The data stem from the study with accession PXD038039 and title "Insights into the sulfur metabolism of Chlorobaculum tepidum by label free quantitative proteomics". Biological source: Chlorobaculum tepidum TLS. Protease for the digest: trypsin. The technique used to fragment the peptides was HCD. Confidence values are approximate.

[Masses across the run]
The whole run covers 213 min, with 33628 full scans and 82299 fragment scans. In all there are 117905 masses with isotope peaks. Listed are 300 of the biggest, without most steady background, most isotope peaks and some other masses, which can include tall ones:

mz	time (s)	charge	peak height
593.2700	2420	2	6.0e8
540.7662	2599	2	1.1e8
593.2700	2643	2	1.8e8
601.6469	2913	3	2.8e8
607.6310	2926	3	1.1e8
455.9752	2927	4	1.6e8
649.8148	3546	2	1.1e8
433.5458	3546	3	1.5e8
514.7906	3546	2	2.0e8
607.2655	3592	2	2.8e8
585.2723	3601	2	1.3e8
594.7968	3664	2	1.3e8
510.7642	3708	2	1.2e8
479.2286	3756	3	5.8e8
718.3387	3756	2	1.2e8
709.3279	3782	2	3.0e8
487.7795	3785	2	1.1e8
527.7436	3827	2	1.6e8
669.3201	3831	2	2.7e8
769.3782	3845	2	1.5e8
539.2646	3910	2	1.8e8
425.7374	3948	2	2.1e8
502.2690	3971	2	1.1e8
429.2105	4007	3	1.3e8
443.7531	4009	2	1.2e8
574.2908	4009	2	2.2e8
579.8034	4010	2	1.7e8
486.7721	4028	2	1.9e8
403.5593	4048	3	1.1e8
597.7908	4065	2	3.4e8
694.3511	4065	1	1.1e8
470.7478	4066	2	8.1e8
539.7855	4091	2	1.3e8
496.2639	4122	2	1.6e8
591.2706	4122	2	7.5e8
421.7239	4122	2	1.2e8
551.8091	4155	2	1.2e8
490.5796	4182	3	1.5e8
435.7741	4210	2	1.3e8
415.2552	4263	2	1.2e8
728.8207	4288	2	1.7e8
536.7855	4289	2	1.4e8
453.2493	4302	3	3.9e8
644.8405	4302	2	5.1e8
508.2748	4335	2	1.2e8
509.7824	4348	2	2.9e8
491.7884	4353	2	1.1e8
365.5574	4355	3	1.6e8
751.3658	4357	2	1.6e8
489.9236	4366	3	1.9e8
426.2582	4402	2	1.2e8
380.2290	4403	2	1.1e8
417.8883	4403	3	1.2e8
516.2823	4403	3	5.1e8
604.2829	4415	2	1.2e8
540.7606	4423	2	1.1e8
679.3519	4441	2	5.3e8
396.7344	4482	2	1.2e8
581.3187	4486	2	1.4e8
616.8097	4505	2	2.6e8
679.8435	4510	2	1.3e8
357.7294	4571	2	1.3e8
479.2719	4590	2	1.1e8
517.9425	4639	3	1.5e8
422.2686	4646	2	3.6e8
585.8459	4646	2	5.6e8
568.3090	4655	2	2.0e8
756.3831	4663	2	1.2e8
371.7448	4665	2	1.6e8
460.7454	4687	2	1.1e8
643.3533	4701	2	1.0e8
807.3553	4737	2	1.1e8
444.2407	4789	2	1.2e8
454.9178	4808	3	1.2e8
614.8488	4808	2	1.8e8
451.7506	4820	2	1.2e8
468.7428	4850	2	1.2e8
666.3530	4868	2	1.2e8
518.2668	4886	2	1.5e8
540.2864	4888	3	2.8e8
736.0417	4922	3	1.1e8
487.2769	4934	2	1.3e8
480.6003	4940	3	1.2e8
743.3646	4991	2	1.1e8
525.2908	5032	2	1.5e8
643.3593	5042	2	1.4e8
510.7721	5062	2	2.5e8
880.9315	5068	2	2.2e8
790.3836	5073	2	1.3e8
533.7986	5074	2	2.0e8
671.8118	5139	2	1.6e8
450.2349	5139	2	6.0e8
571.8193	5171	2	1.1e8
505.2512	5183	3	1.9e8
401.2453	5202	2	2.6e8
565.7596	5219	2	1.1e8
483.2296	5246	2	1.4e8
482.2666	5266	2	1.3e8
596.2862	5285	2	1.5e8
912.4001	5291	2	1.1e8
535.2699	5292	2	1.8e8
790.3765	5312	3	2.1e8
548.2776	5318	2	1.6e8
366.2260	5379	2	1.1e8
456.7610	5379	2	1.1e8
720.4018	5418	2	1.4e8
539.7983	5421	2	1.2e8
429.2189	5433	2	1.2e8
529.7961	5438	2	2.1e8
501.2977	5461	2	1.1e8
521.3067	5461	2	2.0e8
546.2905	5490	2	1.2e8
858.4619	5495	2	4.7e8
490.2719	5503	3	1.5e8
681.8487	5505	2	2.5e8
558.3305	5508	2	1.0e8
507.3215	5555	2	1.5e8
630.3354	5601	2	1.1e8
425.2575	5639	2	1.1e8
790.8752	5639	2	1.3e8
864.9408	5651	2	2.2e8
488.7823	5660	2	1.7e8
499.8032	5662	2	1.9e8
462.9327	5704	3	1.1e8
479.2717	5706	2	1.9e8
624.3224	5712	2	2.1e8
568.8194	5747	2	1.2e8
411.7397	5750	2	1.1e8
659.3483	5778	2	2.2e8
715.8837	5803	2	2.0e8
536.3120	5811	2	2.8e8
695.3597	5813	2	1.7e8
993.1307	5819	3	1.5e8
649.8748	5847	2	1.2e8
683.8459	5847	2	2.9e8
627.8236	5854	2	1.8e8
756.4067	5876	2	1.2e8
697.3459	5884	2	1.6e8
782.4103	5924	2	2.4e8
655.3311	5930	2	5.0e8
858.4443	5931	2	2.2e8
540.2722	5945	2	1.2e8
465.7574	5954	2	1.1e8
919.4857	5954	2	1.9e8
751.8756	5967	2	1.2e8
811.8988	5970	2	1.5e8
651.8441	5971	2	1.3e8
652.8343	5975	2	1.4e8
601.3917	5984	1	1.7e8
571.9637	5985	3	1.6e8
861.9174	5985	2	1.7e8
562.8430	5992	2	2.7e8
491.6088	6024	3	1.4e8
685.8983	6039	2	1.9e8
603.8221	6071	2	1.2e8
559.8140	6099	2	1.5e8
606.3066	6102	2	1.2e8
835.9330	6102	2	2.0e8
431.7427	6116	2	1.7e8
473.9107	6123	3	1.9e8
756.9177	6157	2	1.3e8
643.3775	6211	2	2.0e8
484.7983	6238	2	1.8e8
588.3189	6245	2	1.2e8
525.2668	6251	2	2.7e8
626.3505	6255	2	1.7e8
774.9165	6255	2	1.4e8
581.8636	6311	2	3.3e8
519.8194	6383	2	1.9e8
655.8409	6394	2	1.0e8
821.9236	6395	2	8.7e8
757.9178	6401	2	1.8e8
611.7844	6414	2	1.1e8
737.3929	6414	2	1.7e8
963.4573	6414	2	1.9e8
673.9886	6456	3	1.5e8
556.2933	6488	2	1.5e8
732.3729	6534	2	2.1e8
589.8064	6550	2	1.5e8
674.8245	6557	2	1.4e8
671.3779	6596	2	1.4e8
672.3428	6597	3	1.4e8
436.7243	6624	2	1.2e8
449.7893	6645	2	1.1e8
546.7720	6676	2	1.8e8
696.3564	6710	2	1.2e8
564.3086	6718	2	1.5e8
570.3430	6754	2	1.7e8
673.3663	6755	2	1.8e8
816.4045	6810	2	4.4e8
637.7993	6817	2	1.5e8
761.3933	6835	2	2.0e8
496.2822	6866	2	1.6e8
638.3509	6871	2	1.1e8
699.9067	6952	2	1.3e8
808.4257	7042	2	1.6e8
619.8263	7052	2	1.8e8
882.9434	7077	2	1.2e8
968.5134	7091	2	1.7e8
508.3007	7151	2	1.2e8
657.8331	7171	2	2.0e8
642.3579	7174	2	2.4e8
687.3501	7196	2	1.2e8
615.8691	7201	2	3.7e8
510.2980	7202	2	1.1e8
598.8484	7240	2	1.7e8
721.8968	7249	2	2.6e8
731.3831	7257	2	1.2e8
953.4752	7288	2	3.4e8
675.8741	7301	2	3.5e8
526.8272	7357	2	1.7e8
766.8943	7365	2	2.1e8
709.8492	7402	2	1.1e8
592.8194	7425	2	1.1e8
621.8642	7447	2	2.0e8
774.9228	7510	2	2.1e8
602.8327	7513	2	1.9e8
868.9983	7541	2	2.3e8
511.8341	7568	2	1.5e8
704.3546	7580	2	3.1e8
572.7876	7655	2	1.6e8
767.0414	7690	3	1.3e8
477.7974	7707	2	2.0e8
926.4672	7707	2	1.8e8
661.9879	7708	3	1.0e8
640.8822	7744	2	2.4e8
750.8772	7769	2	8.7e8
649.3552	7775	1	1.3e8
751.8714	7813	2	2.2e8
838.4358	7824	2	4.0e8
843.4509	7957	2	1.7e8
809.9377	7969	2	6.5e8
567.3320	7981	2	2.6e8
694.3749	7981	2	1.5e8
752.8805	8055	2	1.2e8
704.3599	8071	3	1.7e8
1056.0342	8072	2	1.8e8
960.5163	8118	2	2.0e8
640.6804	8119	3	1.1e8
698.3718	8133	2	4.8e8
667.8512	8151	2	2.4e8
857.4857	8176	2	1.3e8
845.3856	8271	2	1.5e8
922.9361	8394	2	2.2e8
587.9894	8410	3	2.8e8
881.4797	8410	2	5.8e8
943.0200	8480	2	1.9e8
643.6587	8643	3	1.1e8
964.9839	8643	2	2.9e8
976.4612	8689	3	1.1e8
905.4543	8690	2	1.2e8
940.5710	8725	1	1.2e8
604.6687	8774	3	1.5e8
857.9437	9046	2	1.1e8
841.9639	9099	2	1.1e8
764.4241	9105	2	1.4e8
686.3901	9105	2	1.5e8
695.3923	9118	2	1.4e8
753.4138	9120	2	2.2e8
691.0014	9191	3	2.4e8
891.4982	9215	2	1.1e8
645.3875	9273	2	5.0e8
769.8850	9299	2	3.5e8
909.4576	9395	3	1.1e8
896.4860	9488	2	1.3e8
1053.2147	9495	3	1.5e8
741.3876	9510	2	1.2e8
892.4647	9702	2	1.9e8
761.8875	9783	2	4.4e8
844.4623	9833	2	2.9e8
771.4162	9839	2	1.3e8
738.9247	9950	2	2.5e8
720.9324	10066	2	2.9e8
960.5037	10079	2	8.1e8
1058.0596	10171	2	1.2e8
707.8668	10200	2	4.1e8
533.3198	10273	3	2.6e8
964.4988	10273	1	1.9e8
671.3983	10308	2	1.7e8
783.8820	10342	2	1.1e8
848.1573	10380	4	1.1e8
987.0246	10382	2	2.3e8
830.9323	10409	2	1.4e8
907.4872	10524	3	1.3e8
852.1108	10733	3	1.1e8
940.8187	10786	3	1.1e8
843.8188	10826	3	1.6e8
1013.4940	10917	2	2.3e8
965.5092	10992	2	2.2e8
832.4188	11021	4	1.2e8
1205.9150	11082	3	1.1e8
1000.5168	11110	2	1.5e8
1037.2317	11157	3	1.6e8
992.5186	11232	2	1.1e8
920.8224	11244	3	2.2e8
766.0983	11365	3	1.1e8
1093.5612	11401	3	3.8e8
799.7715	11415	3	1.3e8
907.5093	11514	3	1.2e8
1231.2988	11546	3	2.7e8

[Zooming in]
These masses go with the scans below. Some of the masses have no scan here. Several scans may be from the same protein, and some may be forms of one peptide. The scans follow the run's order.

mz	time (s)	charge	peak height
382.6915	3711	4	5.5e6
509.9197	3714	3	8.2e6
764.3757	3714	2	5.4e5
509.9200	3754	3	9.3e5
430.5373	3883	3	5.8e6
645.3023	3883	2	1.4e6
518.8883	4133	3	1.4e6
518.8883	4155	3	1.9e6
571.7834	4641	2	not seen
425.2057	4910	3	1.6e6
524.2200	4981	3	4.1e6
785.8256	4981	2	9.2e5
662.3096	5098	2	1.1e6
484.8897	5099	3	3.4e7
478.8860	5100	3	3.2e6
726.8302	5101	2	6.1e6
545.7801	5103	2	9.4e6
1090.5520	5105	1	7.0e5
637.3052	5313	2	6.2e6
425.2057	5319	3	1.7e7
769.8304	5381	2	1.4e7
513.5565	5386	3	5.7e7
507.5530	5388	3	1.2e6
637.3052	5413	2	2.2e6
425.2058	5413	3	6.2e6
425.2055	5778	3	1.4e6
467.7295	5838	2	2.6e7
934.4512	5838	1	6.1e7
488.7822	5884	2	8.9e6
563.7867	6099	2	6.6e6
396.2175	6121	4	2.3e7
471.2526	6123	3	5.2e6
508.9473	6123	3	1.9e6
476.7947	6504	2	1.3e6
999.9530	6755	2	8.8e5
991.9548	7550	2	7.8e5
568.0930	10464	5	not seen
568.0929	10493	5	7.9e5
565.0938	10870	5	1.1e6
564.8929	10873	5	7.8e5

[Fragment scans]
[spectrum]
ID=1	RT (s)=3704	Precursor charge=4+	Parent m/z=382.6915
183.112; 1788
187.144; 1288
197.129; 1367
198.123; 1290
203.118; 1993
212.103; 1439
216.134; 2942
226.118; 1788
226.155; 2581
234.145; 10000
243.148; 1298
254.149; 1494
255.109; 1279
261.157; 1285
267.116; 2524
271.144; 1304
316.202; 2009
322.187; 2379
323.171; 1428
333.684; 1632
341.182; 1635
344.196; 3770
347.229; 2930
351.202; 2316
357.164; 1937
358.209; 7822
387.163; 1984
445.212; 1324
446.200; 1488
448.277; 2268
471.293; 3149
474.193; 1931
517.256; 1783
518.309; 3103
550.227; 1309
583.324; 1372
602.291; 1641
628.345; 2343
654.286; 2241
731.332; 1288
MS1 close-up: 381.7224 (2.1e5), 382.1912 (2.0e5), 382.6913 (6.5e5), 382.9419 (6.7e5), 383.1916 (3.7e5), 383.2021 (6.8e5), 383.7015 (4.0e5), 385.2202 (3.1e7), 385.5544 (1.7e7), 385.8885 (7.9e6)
Proposed peptides: {"YDRDSKEWTLSK": 0.90}
Source protein: Adenylylsulfate reductase, alpha subunit (apsA, Q8KE27)
Annotated peaks:
234.145: y2
347.229: y3
448.277: y4
550.227: b4
216.134: y2-18
387.163: int. DRD
474.193: int. DRDS

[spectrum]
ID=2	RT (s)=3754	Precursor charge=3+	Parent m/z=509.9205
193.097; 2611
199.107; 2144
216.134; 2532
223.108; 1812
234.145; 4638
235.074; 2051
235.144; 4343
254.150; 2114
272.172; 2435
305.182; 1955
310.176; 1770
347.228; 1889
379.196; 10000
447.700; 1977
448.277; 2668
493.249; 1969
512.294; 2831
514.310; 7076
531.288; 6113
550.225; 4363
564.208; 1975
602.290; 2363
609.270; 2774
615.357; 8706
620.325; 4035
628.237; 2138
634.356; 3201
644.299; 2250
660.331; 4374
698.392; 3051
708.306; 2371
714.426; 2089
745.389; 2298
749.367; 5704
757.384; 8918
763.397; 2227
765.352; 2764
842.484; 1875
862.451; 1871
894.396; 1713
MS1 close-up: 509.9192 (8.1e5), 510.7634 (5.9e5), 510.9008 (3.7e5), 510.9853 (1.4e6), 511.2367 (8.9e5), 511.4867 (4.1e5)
Same neutral mass as scan 1, at another charge. Shared peaks include that scan's b4, y2, y3 and y4.
Proposed peptides: {"YDRDSKEWTLSK": 0.99}
Source protein: Adenylylsulfate reductase, alpha subunit (apsA, Q8KE27)
Annotated peaks:
234.145: y2
347.228: y3
448.277: y4
634.356: y5
763.397: y6
550.225: b4
765.352: b6
894.396: b7
447.700: b7^2+
216.134: y2-18
745.389: y6-18
Apparently also in the isolation window: GTLESDIASK, charge 2, m/z 510.76; its peaks: y3 305.182, y6 620.325, y7 749.367, y8 862.451

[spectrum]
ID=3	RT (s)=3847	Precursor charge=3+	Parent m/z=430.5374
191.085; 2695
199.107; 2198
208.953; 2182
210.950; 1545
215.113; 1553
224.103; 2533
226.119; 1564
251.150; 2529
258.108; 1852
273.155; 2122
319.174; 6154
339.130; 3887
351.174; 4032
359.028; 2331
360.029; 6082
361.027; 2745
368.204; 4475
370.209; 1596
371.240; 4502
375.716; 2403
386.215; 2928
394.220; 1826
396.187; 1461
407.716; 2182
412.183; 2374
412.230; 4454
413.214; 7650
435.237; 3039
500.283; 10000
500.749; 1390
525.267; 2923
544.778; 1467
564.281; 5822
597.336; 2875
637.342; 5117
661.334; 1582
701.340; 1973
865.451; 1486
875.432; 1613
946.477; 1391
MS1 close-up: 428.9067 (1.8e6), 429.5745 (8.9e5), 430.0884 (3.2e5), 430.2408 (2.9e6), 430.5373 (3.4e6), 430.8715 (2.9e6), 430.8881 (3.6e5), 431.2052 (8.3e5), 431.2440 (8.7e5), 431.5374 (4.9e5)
Proposed peptides: {"M(ox)AAADLHELM(ox)R": 0.99}
Source protein: Adenylylsulfate reductase, alpha subunit (apsA, Q8KE27)
Annotated peaks:
435.237: y3
564.281: y4
701.340: y5
351.174: y5^2+
407.716: y6^2+
500.749: y8^2+
371.240: y3-64
500.283: y4-64
637.342: y5-64
319.174: y5-64^2+
375.716: y6-64^2+
865.451: y7-64
226.119: b3-64
412.183: b5-64
525.267: b6-64
191.085: a2

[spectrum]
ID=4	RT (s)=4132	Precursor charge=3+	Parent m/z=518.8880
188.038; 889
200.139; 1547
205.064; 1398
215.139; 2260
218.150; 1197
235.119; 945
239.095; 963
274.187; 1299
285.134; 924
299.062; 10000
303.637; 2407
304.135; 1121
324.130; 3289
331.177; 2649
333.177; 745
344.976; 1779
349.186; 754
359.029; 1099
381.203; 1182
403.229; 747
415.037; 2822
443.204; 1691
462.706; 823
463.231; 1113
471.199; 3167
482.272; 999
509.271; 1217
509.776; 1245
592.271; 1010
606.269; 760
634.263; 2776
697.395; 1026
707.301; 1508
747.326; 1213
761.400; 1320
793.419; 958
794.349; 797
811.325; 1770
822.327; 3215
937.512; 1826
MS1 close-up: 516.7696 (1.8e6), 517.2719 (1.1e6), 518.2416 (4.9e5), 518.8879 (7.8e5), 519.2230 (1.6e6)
Proposed peptides: {"ADHFYVDDENW(ox)K": 0.75}
Source protein: Adenylylsulfate reductase, alpha subunit (apsA, Q8KE27), if the peptide is right
Annotated peaks:
349.186: y2
463.231: y3
592.271: y4
707.301: y5
822.327: y6
324.130: b3
471.199: b4
634.263: b5
331.177: y2-18
443.204: a4
606.269: a5

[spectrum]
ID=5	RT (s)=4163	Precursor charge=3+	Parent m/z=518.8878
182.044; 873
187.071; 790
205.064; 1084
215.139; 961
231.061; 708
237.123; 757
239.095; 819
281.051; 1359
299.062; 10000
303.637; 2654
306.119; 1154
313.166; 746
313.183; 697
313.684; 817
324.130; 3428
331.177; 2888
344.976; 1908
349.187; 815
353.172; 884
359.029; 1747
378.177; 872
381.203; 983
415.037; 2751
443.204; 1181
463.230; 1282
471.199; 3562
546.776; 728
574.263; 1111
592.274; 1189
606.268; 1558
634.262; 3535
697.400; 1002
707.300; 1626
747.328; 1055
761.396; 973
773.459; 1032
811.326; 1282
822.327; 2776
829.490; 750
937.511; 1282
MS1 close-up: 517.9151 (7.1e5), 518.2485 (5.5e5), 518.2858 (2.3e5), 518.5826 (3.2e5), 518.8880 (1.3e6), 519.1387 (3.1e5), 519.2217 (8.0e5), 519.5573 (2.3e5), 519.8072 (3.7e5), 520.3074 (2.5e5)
Proposed peptides: {"ADHFYVDDENW(ox)K": 0.75}
Source protein: Adenylylsulfate reductase, alpha subunit (apsA, Q8KE27), if the peptide is right
Annotated peaks:
349.187: y2
463.230: y3
592.274: y4
707.300: y5
822.327: y6
187.071: b2
324.130: b3
471.199: b4
634.262: b5
331.177: y2-18
574.263: y4-18
306.119: b3-18
443.204: a4
606.268: a5

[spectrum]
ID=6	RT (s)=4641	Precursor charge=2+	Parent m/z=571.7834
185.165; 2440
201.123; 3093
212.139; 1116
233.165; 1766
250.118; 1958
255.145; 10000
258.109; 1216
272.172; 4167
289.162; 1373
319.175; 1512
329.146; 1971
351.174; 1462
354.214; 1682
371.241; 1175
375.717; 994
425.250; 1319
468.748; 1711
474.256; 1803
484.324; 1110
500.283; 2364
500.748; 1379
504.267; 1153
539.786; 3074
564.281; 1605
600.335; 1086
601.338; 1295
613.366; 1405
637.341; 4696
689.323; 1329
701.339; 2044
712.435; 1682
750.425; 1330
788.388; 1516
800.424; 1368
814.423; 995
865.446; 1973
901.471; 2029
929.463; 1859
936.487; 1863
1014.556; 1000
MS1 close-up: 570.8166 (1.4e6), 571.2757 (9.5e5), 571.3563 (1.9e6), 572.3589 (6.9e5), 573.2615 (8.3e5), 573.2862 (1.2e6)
Compared with scan 3, this peptide measures about 147.04 Da lighter. Recurring here: scan 3's y4, y5, y5^2+ and y8^2+.
Proposed peptides: {"AAADLHELM(ox)R": 0.90}
Source protein: Adenylylsulfate reductase, alpha subunit (apsA, Q8KE27)
Annotated peaks:
564.281: y4
701.339: y5
351.174: y5^2+
814.423: y6
500.748: y8^2+
329.146: b4
371.241: y3-64
500.283: y4-64
637.341: y5-64
319.175: y5-64^2+
750.425: y6-64
936.487: y8-64
468.748: y8-64^2+
539.786: precursor-64^2+

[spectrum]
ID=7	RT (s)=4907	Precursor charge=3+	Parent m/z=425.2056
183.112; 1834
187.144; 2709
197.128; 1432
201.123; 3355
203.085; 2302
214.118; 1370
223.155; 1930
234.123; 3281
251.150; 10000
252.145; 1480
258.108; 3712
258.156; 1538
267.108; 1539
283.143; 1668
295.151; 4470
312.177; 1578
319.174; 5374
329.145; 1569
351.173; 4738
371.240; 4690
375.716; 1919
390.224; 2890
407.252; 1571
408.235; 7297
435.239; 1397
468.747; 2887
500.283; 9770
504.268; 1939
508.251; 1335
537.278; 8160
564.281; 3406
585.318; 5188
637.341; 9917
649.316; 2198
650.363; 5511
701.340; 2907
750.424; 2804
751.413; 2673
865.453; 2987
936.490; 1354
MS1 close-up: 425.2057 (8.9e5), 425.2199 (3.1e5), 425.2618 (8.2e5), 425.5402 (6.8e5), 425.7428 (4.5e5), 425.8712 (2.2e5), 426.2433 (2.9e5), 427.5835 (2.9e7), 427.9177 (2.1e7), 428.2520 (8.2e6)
Against scan 3, the neutral mass is about 16.00 Da lighter. Shared peaks include that scan's y3, y4, y5 and y5^2+.
Proposed peptides: {"MAAADLHELM(ox)R": 0.90}
Source protein: Adenylylsulfate reductase, alpha subunit (apsA, Q8KE27)
Annotated peaks:
435.239: y3
564.281: y4
701.340: y5
351.173: y5^2+
203.085: b2
258.156: y2-64
371.240: y3-64
500.283: y4-64
637.341: y5-64
319.174: y5-64^2+
750.424: y6-64
865.453: y7-64
936.490: y8-64

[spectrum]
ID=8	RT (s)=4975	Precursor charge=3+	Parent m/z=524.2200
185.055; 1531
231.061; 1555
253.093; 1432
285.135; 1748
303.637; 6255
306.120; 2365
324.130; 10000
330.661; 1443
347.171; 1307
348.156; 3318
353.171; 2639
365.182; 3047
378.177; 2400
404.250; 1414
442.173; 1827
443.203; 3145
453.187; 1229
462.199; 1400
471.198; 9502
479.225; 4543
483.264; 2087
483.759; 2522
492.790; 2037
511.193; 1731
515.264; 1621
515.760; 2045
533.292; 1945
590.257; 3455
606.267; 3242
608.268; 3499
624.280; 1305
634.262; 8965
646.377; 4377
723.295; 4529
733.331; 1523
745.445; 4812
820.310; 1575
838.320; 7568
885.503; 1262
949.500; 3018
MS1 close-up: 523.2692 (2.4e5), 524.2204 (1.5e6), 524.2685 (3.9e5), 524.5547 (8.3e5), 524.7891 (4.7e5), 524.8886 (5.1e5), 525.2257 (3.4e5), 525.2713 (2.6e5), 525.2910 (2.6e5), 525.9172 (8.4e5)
Proposed peptides: {"ADHFYVDDENW(diox)K": 0.90}
Source protein: Adenylylsulfate reductase, alpha subunit (apsA, Q8KE27)
Annotated peaks:
365.182: y2
479.225: y3
608.268: y4
723.295: y5
838.320: y6
324.130: b3
471.198: b4
634.262: b5
733.331: b6
347.171: y2-18
348.156: y2-17
462.199: y3-17
590.257: y4-18
820.310: y6-18
306.120: b3-18
453.187: b4-18
443.203: a4
606.267: a5
231.061: int. DD
253.093: int. DH
285.135: int. HF

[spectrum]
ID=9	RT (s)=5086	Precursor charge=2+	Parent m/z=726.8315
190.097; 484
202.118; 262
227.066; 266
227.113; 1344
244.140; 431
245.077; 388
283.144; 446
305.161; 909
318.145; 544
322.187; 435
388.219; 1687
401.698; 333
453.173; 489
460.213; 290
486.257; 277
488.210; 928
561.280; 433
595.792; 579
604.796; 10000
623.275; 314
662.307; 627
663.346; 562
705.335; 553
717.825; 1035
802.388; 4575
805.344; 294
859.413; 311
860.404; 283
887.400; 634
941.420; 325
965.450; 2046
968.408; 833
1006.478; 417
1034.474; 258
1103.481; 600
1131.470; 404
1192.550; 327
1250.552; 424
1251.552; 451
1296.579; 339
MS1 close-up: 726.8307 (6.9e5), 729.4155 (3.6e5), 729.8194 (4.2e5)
Proposed peptides: {"EDSRYPGYYFR": 0.99}
Source protein: Adenylylsulfate reductase, alpha subunit (apsA, Q8KE27)
Annotated peaks:
322.187: y2
705.335: y5
802.388: y6
401.698: y6^2+
965.450: y7
561.280: y8^2+
604.796: y9^2+
662.307: y10^2+
245.077: b2
488.210: b4
805.344: b7
968.408: b8
1131.470: b9
305.161: y2-17
595.792: y9-18^2+
227.066: b2-18
460.213: a4
1103.481: a9
717.825: precursor-18^2+
244.140: int. SR
318.145: int. YPG

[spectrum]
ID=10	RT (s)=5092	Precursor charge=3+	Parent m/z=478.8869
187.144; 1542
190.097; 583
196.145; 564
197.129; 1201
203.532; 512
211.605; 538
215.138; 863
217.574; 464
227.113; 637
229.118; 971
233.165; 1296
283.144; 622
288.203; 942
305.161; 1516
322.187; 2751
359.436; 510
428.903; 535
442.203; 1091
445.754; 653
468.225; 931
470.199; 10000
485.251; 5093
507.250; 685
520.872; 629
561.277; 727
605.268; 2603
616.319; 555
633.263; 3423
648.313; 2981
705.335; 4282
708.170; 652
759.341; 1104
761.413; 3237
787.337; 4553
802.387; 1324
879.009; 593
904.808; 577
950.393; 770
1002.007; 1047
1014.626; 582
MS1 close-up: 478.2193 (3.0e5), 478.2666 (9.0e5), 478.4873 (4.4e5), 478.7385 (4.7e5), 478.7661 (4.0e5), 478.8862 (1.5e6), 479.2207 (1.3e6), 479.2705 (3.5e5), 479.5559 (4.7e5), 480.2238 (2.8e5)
Against scan 9, this peptide measures about 18.01 Da lighter. The peaks in common include scan 9's y2, y5, y6 and y8^2+. Moved by the same mass: that scan's b4 to 470.199, b7 to 787.337, b8 to 950.393.
Proposed peptides: {"(pyro)-EDSRYPGYYFR": 0.70}
Source protein: Adenylylsulfate reductase, alpha subunit (apsA, Q8KE27), if the peptide is right
Annotated peaks:
322.187: y2
485.251: y3
648.313: y4
705.335: y5
802.387: y6
561.277: y8^2+
470.199: b4
633.263: b5
787.337: b7
950.393: b8
305.161: y2-17
468.225: y3-17
442.203: a4
605.268: a5
759.341: a7

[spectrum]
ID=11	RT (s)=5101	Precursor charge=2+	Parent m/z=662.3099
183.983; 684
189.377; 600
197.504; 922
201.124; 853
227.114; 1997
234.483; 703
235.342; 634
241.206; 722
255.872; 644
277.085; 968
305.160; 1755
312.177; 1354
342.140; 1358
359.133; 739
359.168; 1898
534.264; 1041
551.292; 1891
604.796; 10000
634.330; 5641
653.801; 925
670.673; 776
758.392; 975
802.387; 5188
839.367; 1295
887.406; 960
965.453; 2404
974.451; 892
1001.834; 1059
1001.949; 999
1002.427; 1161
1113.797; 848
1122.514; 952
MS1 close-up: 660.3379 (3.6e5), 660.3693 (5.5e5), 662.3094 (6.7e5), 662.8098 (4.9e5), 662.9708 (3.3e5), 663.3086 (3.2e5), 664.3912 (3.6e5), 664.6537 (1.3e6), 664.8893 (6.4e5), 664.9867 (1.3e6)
Compared with scan 9, the neutral mass is about 129.04 Da lighter. Recurring here: scan 9's y6, y7 and y9^2+. Moved by the same mass: that scan's b4 to 359.168 (b3 here), b8 to 839.367 (b7 here), b9 to 1002.427 (b8 here).
Proposed peptides: {"DSRYPGYYFR": 0.99}
Source protein: Adenylylsulfate reductase, alpha subunit (apsA, Q8KE27)
Annotated peaks:
802.387: y6
965.453: y7
604.796: y9^2+
359.168: b3
839.367: b7
1002.427: b8
305.160: y2-17
342.140: b3-17
653.801: precursor-17^2+

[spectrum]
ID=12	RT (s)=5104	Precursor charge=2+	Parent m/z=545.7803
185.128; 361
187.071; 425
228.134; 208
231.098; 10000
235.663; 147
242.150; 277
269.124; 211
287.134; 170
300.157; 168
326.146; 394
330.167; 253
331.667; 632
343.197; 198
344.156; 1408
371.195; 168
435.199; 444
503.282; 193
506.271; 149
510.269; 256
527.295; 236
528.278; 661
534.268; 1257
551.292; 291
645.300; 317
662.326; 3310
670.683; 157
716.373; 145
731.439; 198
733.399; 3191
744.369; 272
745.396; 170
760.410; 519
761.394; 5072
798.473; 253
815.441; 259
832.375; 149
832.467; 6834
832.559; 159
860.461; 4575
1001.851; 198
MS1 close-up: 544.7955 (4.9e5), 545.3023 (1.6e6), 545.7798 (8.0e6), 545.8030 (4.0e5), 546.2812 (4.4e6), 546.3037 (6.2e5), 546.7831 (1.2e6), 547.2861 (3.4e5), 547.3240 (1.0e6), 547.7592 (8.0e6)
Proposed peptides: {"RDYVQVVPD": 0.99}
Source protein: Adenylylsulfate reductase, alpha subunit (apsA, Q8KE27)
Annotated peaks:
231.098: y2
330.167: y3
435.199: b3
534.268: b4
662.326: b5
331.667: b5^2+
761.394: b6
860.461: b7
645.300: b5-17
744.369: b6-17
506.271: a4
733.399: a6
832.467: a7
228.134: int. VQ

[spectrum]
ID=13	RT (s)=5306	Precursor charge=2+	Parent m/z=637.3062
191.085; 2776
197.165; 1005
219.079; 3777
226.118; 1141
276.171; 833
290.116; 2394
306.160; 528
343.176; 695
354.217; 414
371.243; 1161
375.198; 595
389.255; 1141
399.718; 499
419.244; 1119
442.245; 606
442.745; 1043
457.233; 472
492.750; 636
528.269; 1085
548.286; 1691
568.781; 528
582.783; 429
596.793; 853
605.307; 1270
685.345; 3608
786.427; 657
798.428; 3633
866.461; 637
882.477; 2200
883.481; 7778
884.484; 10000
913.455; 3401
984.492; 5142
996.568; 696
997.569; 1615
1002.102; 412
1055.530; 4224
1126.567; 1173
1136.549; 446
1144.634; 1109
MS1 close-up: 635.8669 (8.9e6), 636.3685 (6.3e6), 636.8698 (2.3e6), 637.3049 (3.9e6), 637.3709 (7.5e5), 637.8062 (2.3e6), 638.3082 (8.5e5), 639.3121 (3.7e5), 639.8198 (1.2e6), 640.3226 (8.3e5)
Compared with scan 3, this peptide measures about 15.99 Da lighter. Shifted by that mass, divided by the ion's charge: scan 3's y3 to 419.244, y4 to 548.286, y5 to 685.345, y5^2+ to 343.176, y6^2+ to 399.718.
Proposed peptides: {"M(ox)AAADLHELMR": 0.99}
Source protein: Adenylylsulfate reductase, alpha subunit (apsA, Q8KE27)
Annotated peaks:
306.160: y2
419.244: y3
548.286: y4
685.345: y5
343.176: y5^2+
798.428: y6
399.718: y6^2+
913.455: y7
457.233: y7^2+
984.492: y8
492.750: y8^2+
1055.530: y9
528.269: y9^2+
1126.567: y10
219.079: b2
290.116: b3
226.118: b3-64
191.085: a2
605.307: precursor-64^2+

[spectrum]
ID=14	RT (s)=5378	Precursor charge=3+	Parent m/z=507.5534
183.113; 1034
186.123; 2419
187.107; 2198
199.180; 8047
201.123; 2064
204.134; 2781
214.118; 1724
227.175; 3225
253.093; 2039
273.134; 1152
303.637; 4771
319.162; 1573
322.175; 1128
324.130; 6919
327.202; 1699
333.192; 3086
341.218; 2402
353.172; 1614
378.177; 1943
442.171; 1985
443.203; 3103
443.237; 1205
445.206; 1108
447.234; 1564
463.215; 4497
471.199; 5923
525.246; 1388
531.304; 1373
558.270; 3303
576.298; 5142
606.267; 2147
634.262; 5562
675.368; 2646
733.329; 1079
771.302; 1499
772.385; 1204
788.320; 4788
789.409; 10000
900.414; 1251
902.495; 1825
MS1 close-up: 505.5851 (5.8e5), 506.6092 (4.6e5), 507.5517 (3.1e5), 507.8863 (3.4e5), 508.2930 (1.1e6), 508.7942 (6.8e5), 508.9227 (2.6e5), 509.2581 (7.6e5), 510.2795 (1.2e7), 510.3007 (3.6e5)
Proposed peptides: {"ADHFYVDDE(-h2o)NWK": 0.30, "ADHFYVD(-h2o)DENWK": 0.30, "ADHFYVDD(-h2o)ENWK": 0.30}
The doubt is over which residue is modified.
Source protein: Adenylylsulfate reductase, alpha subunit (apsA, Q8KE27)
Annotated peaks under the best match:
333.192: y2
447.234: y3
558.270: y4
788.320: y6
324.130: b3
471.199: b4
634.262: b5
733.329: b6
443.203: a4
606.267: a5

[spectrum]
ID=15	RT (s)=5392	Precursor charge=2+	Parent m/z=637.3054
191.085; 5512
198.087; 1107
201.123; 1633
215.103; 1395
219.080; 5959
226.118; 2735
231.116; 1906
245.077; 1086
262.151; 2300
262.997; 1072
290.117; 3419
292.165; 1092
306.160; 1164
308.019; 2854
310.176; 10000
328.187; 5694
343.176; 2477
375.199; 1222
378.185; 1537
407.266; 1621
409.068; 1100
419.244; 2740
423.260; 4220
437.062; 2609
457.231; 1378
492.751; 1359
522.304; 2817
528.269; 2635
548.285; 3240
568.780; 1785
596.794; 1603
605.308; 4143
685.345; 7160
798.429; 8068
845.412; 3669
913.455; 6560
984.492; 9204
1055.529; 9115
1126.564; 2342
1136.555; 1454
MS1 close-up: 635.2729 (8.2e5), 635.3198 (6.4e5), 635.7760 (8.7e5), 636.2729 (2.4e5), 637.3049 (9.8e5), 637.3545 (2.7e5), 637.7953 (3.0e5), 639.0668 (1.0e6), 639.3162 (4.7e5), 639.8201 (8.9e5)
Same precursor as scan 13. The peaks in common include that scan's y6, y7, y7^2+, y8, y8^2+, y9, y9^2+ and y10.
Proposed peptides: {"M(ox)AAADLHELMR": 0.99}
Source protein: Adenylylsulfate reductase, alpha subunit (apsA, Q8KE27)
Annotated peaks:
306.160: y2
419.244: y3
548.285: y4
685.345: y5
343.176: y5^2+
798.429: y6
913.455: y7
457.231: y7^2+
984.492: y8
492.751: y8^2+
1055.529: y9
528.269: y9^2+
1126.564: y10
219.080: b2
290.117: b3
226.118: b3-64
191.085: a2
605.308: precursor-64^2+

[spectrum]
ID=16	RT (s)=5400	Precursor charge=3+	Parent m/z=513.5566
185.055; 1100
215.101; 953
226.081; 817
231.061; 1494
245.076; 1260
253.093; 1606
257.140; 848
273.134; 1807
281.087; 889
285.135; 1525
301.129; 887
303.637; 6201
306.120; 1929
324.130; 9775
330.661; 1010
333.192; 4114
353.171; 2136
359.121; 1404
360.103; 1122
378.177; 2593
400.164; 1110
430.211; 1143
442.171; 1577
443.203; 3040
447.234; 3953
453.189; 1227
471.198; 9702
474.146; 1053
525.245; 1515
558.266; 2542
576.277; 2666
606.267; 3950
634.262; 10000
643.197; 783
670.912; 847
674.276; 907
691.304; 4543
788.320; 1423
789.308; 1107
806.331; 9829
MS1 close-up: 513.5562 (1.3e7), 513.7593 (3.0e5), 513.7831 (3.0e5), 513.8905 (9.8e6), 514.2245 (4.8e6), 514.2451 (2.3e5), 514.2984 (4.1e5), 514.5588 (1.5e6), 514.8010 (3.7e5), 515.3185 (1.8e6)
Relative to scan 8, this peptide measures about 31.99 Da lighter. The peaks in common include that scan's b3, b4 and b5. Shifted by that mass: scan 8's y2 to 333.192, y3 to 447.234, y4 to 576.277, y5 to 691.304, y6 to 806.331.
Proposed peptides: {"ADHFYVDDENWK": 0.99}
Source protein: Adenylylsulfate reductase, alpha subunit (apsA, Q8KE27)
Annotated peaks:
333.192: y2
447.234: y3
576.277: y4
691.304: y5
806.331: y6
324.130: b3
471.198: b4
634.262: b5
430.211: y3-17
558.266: y4-18
674.276: y5-17
788.320: y6-18
789.308: y6-17
306.120: b3-18
453.189: b4-18
443.203: a4
606.267: a5
215.101: int. VD
231.061: int. DD
245.076: int. DE
253.093: int. DH
257.140: int. HF-28
273.134: int. NW-28
285.135: int. HF
301.129: int. NW
359.121: int. DEN
360.103: int. DDE
400.164: int. DHF
474.146: int. DDEN

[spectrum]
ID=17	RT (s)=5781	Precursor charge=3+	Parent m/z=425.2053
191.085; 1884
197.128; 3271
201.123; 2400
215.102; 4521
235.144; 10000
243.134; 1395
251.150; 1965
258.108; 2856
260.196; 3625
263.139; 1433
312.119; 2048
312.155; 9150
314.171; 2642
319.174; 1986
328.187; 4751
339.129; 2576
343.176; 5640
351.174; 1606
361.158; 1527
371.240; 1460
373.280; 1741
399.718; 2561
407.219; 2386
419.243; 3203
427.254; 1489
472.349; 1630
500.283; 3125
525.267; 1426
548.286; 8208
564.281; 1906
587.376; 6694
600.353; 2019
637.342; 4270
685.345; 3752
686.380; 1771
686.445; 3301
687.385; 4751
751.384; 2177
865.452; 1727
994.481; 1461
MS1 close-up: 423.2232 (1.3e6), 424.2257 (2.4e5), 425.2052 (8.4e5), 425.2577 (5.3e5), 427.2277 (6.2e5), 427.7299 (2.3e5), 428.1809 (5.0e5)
The same neutral mass as scan 15, in a different charge state, but 6 min later. Recurring here: that scan's y3, y4, y5 and y5^2+.
Proposed peptides: {"M(ox)AAADLHELMR": 0.99}
Source protein: Adenylylsulfate reductase, alpha subunit (apsA, Q8KE27)
Annotated peaks:
419.243: y3
548.286: y4
685.345: y5
343.176: y5^2+
399.718: y6^2+
361.158: b4
525.267: b6-64
191.085: a2
258.108: int. AAD

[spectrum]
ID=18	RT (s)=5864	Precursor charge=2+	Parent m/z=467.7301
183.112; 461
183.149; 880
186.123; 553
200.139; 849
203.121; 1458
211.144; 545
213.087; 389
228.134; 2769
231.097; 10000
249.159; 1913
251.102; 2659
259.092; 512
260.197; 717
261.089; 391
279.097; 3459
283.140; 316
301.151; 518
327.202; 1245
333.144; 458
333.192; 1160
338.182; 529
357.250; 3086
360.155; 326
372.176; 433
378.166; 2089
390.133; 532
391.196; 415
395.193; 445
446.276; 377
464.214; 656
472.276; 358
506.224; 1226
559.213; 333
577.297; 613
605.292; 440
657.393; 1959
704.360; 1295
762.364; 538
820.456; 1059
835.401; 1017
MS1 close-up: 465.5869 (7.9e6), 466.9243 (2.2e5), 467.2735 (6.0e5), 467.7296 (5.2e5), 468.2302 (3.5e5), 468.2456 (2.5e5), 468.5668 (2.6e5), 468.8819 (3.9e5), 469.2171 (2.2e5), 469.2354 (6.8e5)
Against scan 12, this peptide measures about 156.10 Da lighter. Shared peaks include scan 12's y2. Moved by the same mass: scan 12's b3 to 279.097 (b2 here), b4 to 378.166 (b3 here), b5 to 506.224 (b4 here), b6 to 605.292 (b5 here), b7 to 704.360 (b6 here).
Proposed peptides: {"DYVQVVPD": 0.99}
Source protein: Adenylylsulfate reductase, alpha subunit (apsA, Q8KE27)
Annotated peaks:
231.097: y2
279.097: b2
378.166: b3
506.224: b4
605.292: b5
704.360: b6
213.087: y2-18
261.089: b2-18
360.155: b3-18
251.102: a2
577.297: a5
200.139: int. VQ-28
228.134: int. VQ
327.202: int. VQV
391.196: int. YVQ

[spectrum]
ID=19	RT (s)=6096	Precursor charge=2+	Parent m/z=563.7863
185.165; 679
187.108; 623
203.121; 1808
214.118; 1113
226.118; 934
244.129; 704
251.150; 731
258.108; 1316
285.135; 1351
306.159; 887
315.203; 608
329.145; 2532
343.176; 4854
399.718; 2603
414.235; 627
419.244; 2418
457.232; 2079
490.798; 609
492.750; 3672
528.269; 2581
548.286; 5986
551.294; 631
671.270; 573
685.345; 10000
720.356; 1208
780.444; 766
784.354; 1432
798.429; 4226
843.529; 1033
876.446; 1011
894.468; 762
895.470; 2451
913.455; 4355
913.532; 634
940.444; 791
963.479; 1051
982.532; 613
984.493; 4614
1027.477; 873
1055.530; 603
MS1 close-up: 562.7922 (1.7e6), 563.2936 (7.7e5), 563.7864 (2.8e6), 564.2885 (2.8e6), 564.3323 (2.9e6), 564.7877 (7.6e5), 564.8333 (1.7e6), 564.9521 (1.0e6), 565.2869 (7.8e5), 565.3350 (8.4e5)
Against scan 6, the neutral mass is about 15.99 Da lighter. Recurring here: scan 6's b4. Shifted by that mass, divided by the ion's charge: scan 6's y4 to 548.286, y5 to 685.345, y5^2+ to 343.176, y6 to 798.429, y8^2+ to 492.750.
Proposed peptides: {"AAADLHELMR": 0.99}
Source protein: Adenylylsulfate reductase, alpha subunit (apsA, Q8KE27)
Annotated peaks:
306.159: y2
419.244: y3
548.286: y4
685.345: y5
343.176: y5^2+
798.429: y6
399.718: y6^2+
913.455: y7
457.232: y7^2+
984.493: y8
492.750: y8^2+
1055.530: y9
528.269: y9^2+
214.118: b3
329.145: b4
251.150: int. LH
258.108: int. AAD

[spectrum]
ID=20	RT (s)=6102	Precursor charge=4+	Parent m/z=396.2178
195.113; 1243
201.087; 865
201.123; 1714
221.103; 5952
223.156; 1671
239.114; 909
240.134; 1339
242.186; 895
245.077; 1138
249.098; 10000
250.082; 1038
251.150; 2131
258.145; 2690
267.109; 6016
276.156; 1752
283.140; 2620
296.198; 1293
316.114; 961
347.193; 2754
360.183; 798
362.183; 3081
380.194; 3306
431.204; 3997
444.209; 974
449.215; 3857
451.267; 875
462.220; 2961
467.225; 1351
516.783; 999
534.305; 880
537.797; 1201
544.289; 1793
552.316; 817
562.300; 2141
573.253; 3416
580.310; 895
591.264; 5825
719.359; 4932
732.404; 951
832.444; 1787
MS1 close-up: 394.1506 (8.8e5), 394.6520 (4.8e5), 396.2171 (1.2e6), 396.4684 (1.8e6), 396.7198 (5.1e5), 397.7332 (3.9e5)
Proposed peptides: {"GLEHLSLLKEDAEK": 0.99}
Source protein: Adenylylsulfate reductase, alpha subunit (apsA, Q8KE27)
Annotated peaks:
276.156: y2
347.193: y3
462.220: y4
591.264: y5
719.359: y6
360.183: y6^2+
832.444: y7
516.783: y9^2+
258.145: y2-18
444.209: y4-18
573.253: y5-18
732.404: b7-18
552.316: b10-17^2+
316.114: int. EDA
362.183: int. LEH-18
380.194: int. LEH
451.267: int. HLSL
467.225: int. EHLS

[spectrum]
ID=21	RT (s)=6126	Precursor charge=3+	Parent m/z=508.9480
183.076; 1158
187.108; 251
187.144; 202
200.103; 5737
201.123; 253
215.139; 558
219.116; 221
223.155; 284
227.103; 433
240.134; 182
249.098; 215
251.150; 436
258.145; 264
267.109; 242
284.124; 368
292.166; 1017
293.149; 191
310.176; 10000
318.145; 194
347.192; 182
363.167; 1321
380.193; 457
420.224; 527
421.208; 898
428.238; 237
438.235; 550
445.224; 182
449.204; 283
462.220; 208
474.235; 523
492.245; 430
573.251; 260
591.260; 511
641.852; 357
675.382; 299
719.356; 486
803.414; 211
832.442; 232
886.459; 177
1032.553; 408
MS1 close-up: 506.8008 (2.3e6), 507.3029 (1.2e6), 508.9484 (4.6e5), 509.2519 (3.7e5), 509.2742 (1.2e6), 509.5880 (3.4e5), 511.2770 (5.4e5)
Relative to scan 20, the neutral mass is about 57.02 Da lighter. The two peak together, so the shorter may have broken off the longer in the ion source. The peaks in common include scan 20's y3, y4, y5, y6 and y7.
Proposed peptides: {"LEHLSLLKEDAEK": 0.90}
Source protein: Adenylylsulfate reductase, alpha subunit (apsA, Q8KE27)
Annotated peaks:
347.192: y3
462.220: y4
591.260: y5
719.356: y6
832.442: y7
1032.553: y9
641.852: y11^2+
428.238: y11^3+
380.193: b3
258.145: y2-18
573.251: y5-18
675.382: b6-18
215.139: a2

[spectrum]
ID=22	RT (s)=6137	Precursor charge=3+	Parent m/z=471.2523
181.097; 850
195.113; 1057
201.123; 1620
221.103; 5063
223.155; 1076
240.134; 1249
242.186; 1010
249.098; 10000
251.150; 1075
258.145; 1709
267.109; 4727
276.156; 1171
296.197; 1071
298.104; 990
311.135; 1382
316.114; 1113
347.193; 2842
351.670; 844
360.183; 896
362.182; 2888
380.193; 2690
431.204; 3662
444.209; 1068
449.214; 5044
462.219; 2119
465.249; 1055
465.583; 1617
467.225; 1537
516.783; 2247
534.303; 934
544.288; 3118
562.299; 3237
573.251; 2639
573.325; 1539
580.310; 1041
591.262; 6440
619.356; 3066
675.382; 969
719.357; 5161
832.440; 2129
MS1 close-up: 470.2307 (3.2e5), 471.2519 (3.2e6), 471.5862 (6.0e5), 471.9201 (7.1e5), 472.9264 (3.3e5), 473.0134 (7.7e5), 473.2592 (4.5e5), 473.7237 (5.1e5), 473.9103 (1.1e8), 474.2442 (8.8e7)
Relative to scan 21, this peptide measures about 113.09 Da lighter. The two peak together, so the shorter may have broken off the longer in the ion source. The peaks in common include scan 21's y3, y4, y5, y6 and y7. Moved by the same mass: that scan's b3 to 267.109 (b2 here).
Proposed peptides: {"EHLSLLKEDAEK": 0.99}
Source protein: Adenylylsulfate reductase, alpha subunit (apsA, Q8KE27)
Annotated peaks:
276.156: y2
347.193: y3
462.219: y4
591.262: y5
719.357: y6
360.183: y6^2+
832.440: y7
516.783: y9^2+
573.325: y10^2+
267.109: b2
380.193: b3
467.225: b4
580.310: b5
258.145: y2-18
444.209: y4-18
573.251: y5-18
351.670: y6-17^2+
249.098: b2-18
362.182: b3-18
449.214: b4-18
562.299: b5-18
675.382: b6-18
465.249: precursor-18^3+
201.123: int. LS
223.155: int. HL-28
242.186: int. LK
251.150: int. HL
298.104: int. EDA-18
316.114: int. EDA
465.583: precursor-18^3+ M+1

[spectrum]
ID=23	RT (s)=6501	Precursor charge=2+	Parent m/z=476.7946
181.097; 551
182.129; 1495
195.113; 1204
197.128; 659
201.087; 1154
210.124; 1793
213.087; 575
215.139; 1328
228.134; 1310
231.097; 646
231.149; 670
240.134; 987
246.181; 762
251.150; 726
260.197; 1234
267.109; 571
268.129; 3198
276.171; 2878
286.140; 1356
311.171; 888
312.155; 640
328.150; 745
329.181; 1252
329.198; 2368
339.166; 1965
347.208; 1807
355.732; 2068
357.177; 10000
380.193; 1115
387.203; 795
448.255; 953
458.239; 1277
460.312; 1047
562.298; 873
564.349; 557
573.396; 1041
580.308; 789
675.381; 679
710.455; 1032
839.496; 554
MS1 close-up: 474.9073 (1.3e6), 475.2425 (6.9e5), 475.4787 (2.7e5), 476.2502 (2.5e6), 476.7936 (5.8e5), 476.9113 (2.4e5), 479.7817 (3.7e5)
Relative to scan 21, this peptide measures about 572.25 Da lighter. Shared peaks include that scan's b3. Moved by the same mass, divided by the ion's charge: scan 21's y7 to 260.197 (y2 here), y9 to 460.312 (y4 here), y11^2+ to 355.732 (y6^2+ here).
Proposed peptides: {"LEHLSLLK": 0.99}
Source protein: Adenylylsulfate reductase, alpha subunit (apsA, Q8KE27)
Annotated peaks:
260.197: y2
460.312: y4
573.396: y5
710.455: y6
355.732: y6^2+
839.496: y7
380.193: b3
580.308: b5
562.298: b5-18
675.381: b6-18
215.139: a2

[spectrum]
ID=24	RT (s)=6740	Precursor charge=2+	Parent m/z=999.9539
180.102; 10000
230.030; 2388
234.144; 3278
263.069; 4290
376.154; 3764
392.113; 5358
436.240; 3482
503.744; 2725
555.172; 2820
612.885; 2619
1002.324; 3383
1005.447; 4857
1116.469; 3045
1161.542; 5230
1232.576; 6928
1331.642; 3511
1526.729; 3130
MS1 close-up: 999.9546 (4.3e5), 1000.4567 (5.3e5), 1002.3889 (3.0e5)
Proposed peptides: {"IM(ox)DEYVAGVSTW(diox)YTTSK": 0.35}
Source protein: Adenylylsulfate reductase, alpha subunit (apsA, Q8KE27), if the peptide is right
Annotated peaks:
234.144: y2
436.240: y4
1005.447: y8
1161.542: y10
1232.576: y11
1331.642: y12
376.154: b3
263.069: int. M(ox)D
392.113: int. M(ox)DE
555.172: int. M(ox)DEY

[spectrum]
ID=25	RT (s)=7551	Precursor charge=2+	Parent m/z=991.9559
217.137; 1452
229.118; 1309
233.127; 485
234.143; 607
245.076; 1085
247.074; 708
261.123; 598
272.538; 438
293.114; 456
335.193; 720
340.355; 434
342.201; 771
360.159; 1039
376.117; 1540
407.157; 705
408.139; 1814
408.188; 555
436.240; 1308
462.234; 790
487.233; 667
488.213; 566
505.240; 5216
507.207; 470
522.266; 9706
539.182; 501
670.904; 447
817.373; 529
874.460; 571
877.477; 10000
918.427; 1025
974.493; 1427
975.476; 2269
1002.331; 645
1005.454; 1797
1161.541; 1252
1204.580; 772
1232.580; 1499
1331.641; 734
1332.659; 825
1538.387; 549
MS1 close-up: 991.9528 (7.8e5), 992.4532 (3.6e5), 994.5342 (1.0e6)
Proposed peptides: {"IMDEYVAGVSTW(diox)YTTSK": 0.85}
Source protein: Adenylylsulfate reductase, alpha subunit (apsA, Q8KE27)
Annotated peaks:
234.143: y2
335.193: y3
436.240: y4
817.373: y6
918.427: y7
1005.454: y8
1161.541: y10
1232.580: y11
1331.641: y12
360.159: b3
217.137: a2
376.117: int. MDE
407.157: int. STW(diox)
408.139: int. DEY
507.207: int. DEYV
539.182: int. MDEY

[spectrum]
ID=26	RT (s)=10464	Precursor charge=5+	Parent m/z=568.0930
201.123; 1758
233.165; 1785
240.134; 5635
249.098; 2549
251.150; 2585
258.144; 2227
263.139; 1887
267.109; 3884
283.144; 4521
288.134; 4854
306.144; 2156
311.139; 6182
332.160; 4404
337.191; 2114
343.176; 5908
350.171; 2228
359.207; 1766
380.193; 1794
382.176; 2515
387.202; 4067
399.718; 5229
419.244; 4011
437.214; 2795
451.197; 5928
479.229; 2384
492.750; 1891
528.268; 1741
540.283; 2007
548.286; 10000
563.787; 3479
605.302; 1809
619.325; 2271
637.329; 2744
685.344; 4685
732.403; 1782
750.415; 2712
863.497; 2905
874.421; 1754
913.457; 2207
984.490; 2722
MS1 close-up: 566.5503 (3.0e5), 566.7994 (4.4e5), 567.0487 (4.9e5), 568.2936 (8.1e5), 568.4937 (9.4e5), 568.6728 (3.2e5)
Relative to scan 13, this peptide measures about 1562.83 Da heavier. The peaks in common include that scan's y4, y5, y5^2+, y6^2+, y7, y8, y8^2+ and y9^2+.
Proposed peptides: {"GLEHLSLLKEDAEKM(ox)AAADLHELMR": 0.99}
Source protein: Adenylylsulfate reductase, alpha subunit (apsA, Q8KE27)
Annotated peaks:
419.244: y3
548.286: y4
685.344: y5
343.176: y5^2+
399.718: y6^2+
913.457: y7
984.490: y8
492.750: y8^2+
528.268: y9^2+
563.787: y10^2+
437.214: b4
637.329: b6
750.415: b7
863.497: b8
619.325: b6-18
732.403: b7-18
201.123: int. LS
240.134: int. KE-18
249.098: int. EH-18
251.150: int. HL
258.144: int. KE
267.109: int. EH
380.193: int. LEH

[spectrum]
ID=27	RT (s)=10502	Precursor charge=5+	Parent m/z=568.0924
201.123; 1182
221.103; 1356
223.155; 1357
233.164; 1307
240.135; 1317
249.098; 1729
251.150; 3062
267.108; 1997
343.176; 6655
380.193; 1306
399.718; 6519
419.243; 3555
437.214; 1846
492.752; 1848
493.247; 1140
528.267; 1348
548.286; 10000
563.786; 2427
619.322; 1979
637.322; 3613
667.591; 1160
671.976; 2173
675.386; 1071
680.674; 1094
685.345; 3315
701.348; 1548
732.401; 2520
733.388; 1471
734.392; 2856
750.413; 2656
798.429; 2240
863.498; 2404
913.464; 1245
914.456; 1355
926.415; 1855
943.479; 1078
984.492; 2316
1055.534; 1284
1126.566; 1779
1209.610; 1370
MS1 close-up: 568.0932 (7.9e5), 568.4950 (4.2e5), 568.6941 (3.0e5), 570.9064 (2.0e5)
The same precursor as scan 26. Recurring here: scan 26's y5, y5^2+, y6^2+, y7, y8, y8^2+, y9^2+ and y10^2+.
Proposed peptides: {"GLEHLSLLKEDAEKM(ox)AAADLHELMR": 0.99}
Source protein: Adenylylsulfate reductase, alpha subunit (apsA, Q8KE27)
Annotated peaks:
419.243: y3
548.286: y4
685.345: y5
343.176: y5^2+
798.429: y6
399.718: y6^2+
913.464: y7
984.492: y8
492.752: y8^2+
1055.534: y9
528.267: y9^2+
1126.566: y10
563.786: y10^2+
701.348: y12^2+
437.214: b4
750.413: b7
863.498: b8
1209.610: b22^2+
619.322: b6-18
732.401: b7-18
201.123: int. LS
223.155: int. HL-28
249.098: int. EH-18
251.150: int. HL
267.108: int. EH
380.193: int. LEH

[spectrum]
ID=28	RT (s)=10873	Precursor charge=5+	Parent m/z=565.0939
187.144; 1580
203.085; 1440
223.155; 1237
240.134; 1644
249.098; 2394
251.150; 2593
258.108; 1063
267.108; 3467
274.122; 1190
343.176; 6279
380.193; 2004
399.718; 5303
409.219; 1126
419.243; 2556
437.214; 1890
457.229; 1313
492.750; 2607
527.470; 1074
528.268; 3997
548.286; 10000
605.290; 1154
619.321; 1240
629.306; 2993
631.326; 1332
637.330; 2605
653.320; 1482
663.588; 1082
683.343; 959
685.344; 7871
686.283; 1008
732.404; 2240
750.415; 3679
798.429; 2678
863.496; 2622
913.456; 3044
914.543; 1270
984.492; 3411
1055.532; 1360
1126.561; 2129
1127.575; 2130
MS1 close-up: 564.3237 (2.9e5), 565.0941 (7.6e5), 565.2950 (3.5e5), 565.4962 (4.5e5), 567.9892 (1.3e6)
Proposed peptides: {"GLEHLSLLKEDAEKMAAADLHELMR with an M+1 precursor": 0.99}
Source protein: Adenylylsulfate reductase, alpha subunit (apsA, Q8KE27)
Annotated peaks:
419.243: y3
548.286: y4
685.344: y5
343.176: y5^2+
798.429: y6
399.718: y6^2+
913.456: y7
457.229: y7^2+
984.492: y8
492.750: y8^2+
1055.532: y9
528.268: y9^2+
1126.561: y10
629.306: y11^2+
653.320: y17^3+
437.214: b4
637.330: b6
750.415: b7
863.496: b8
619.321: b6-18
732.404: b7-18
409.219: a4
203.085: int. MA
223.155: int. HL-28
249.098: int. EH-18
251.150: int. HL
258.108: int. AAD
267.108: int. EH
274.122: int. MAA
380.193: int. LEH

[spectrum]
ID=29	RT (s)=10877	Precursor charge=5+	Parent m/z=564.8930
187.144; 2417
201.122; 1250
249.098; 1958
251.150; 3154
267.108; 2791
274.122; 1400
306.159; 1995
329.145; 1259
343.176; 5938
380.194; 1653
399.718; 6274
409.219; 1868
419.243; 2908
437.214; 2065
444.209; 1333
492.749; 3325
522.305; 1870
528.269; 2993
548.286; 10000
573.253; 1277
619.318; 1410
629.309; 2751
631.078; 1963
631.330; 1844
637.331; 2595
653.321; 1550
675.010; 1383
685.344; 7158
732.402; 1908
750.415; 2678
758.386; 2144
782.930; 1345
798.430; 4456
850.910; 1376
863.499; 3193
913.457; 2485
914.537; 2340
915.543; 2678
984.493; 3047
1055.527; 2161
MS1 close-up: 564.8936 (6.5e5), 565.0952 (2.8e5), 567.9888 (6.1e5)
Relative to scan 27, the neutral mass is about 16.00 Da lighter. Recurring here: that scan's y5^2+, y6, y6^2+, y7, y8, y8^2+, y9 and y9^2+.
Proposed peptides: {"GLEHLSLLKEDAEKMAAADLHELMR": 0.99}
Source protein: Adenylylsulfate reductase, alpha subunit (apsA, Q8KE27)
Annotated peaks:
306.159: y2
419.243: y3
548.286: y4
685.344: y5
343.176: y5^2+
798.430: y6
399.718: y6^2+
913.457: y7
984.493: y8
492.749: y8^2+
1055.527: y9
528.269: y9^2+
629.309: y11^2+
850.910: y15^2+
653.321: y17^3+
437.214: b4
637.331: b6
750.415: b7
863.499: b8
675.010: b19^3+
758.386: b21^3+
619.318: b6-18
732.402: b7-18
409.219: a4
201.122: int. LS
249.098: int. EH-18
251.150: int. HL
267.108: int. EH
274.122: int. MAA
329.145: int. AAAD
380.194: int. LEH
444.209: int. KEDA

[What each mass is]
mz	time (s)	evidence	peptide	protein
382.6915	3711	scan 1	YDRDSKEWTLSK	apsA
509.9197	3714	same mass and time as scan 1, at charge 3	YDRDSKEWTLSK	apsA
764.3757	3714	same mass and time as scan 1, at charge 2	YDRDSKEWTLSK	apsA
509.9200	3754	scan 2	YDRDSKEWTLSK	apsA
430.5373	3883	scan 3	M(ox)AAADLHELM(ox)R	apsA
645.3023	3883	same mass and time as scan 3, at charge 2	M(ox)AAADLHELM(ox)R	apsA
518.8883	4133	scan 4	ADHFYVDDENW(ox)K (uncertain)	apsA, if the peptide is right
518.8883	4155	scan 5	ADHFYVDDENW(ox)K (uncertain)	apsA, if the peptide is right
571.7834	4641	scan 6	AAADLHELM(ox)R	apsA
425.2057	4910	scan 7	MAAADLHELM(ox)R	apsA
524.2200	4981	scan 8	ADHFYVDDENW(diox)K	apsA
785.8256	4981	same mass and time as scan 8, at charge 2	ADHFYVDDENW(diox)K	apsA
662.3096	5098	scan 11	DSRYPGYYFR	apsA
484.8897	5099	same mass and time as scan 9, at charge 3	EDSRYPGYYFR	apsA
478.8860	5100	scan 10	(pyro)-EDSRYPGYYFR (uncertain)	apsA, if the peptide is right
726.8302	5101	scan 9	EDSRYPGYYFR	apsA
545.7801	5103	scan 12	RDYVQVVPD	apsA
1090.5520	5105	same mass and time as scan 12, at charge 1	RDYVQVVPD	apsA
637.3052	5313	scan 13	M(ox)AAADLHELMR	apsA
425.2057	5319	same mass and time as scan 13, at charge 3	M(ox)AAADLHELMR	apsA
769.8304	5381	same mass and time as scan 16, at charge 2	ADHFYVDDENWK	apsA
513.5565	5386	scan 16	ADHFYVDDENWK	apsA
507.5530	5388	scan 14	ADHFYVDDE(-h2o)NWK (site uncertain)	apsA
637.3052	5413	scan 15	M(ox)AAADLHELMR	apsA
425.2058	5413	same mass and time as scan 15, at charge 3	M(ox)AAADLHELMR	apsA
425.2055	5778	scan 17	M(ox)AAADLHELMR	apsA
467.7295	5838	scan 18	DYVQVVPD	apsA
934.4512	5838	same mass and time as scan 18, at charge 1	DYVQVVPD	apsA
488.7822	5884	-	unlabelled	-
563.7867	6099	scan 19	AAADLHELMR	apsA
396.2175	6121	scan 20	GLEHLSLLKEDAEK	apsA
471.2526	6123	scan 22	EHLSLLKEDAEK	apsA
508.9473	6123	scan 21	LEHLSLLKEDAEK	apsA
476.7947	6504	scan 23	LEHLSLLK	apsA
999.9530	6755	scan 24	IM(ox)DEYVAGVSTW(diox)YTTSK (only a guess)	apsA, if the peptide is right
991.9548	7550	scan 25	IMDEYVAGVSTW(diox)YTTSK	apsA
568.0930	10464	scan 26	GLEHLSLLKEDAEKM(ox)AAADLHELMR	apsA
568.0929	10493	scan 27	GLEHLSLLKEDAEKM(ox)AAADLHELMR	apsA
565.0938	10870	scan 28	GLEHLSLLKEDAEKMAAADLHELMR with an M+1 precursor	apsA
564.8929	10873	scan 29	GLEHLSLLKEDAEKMAAADLHELMR	apsA

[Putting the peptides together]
- Scans 1, 2, 3, 6, 7, 8, 9, 11, 12, 13, 14, 15, 16, 17, 18, 19, 20, 21, 22, 23, 25, 26, 27, 28 and 29: 14 peptides of Adenylylsulfate reductase, alpha subunit (apsA, Q8KE27). These scans cover residues 541-557, 563-587, 609-631 and 638-658 of its 658 residues. Scans 4, 5, 10 and 24 may belong here too.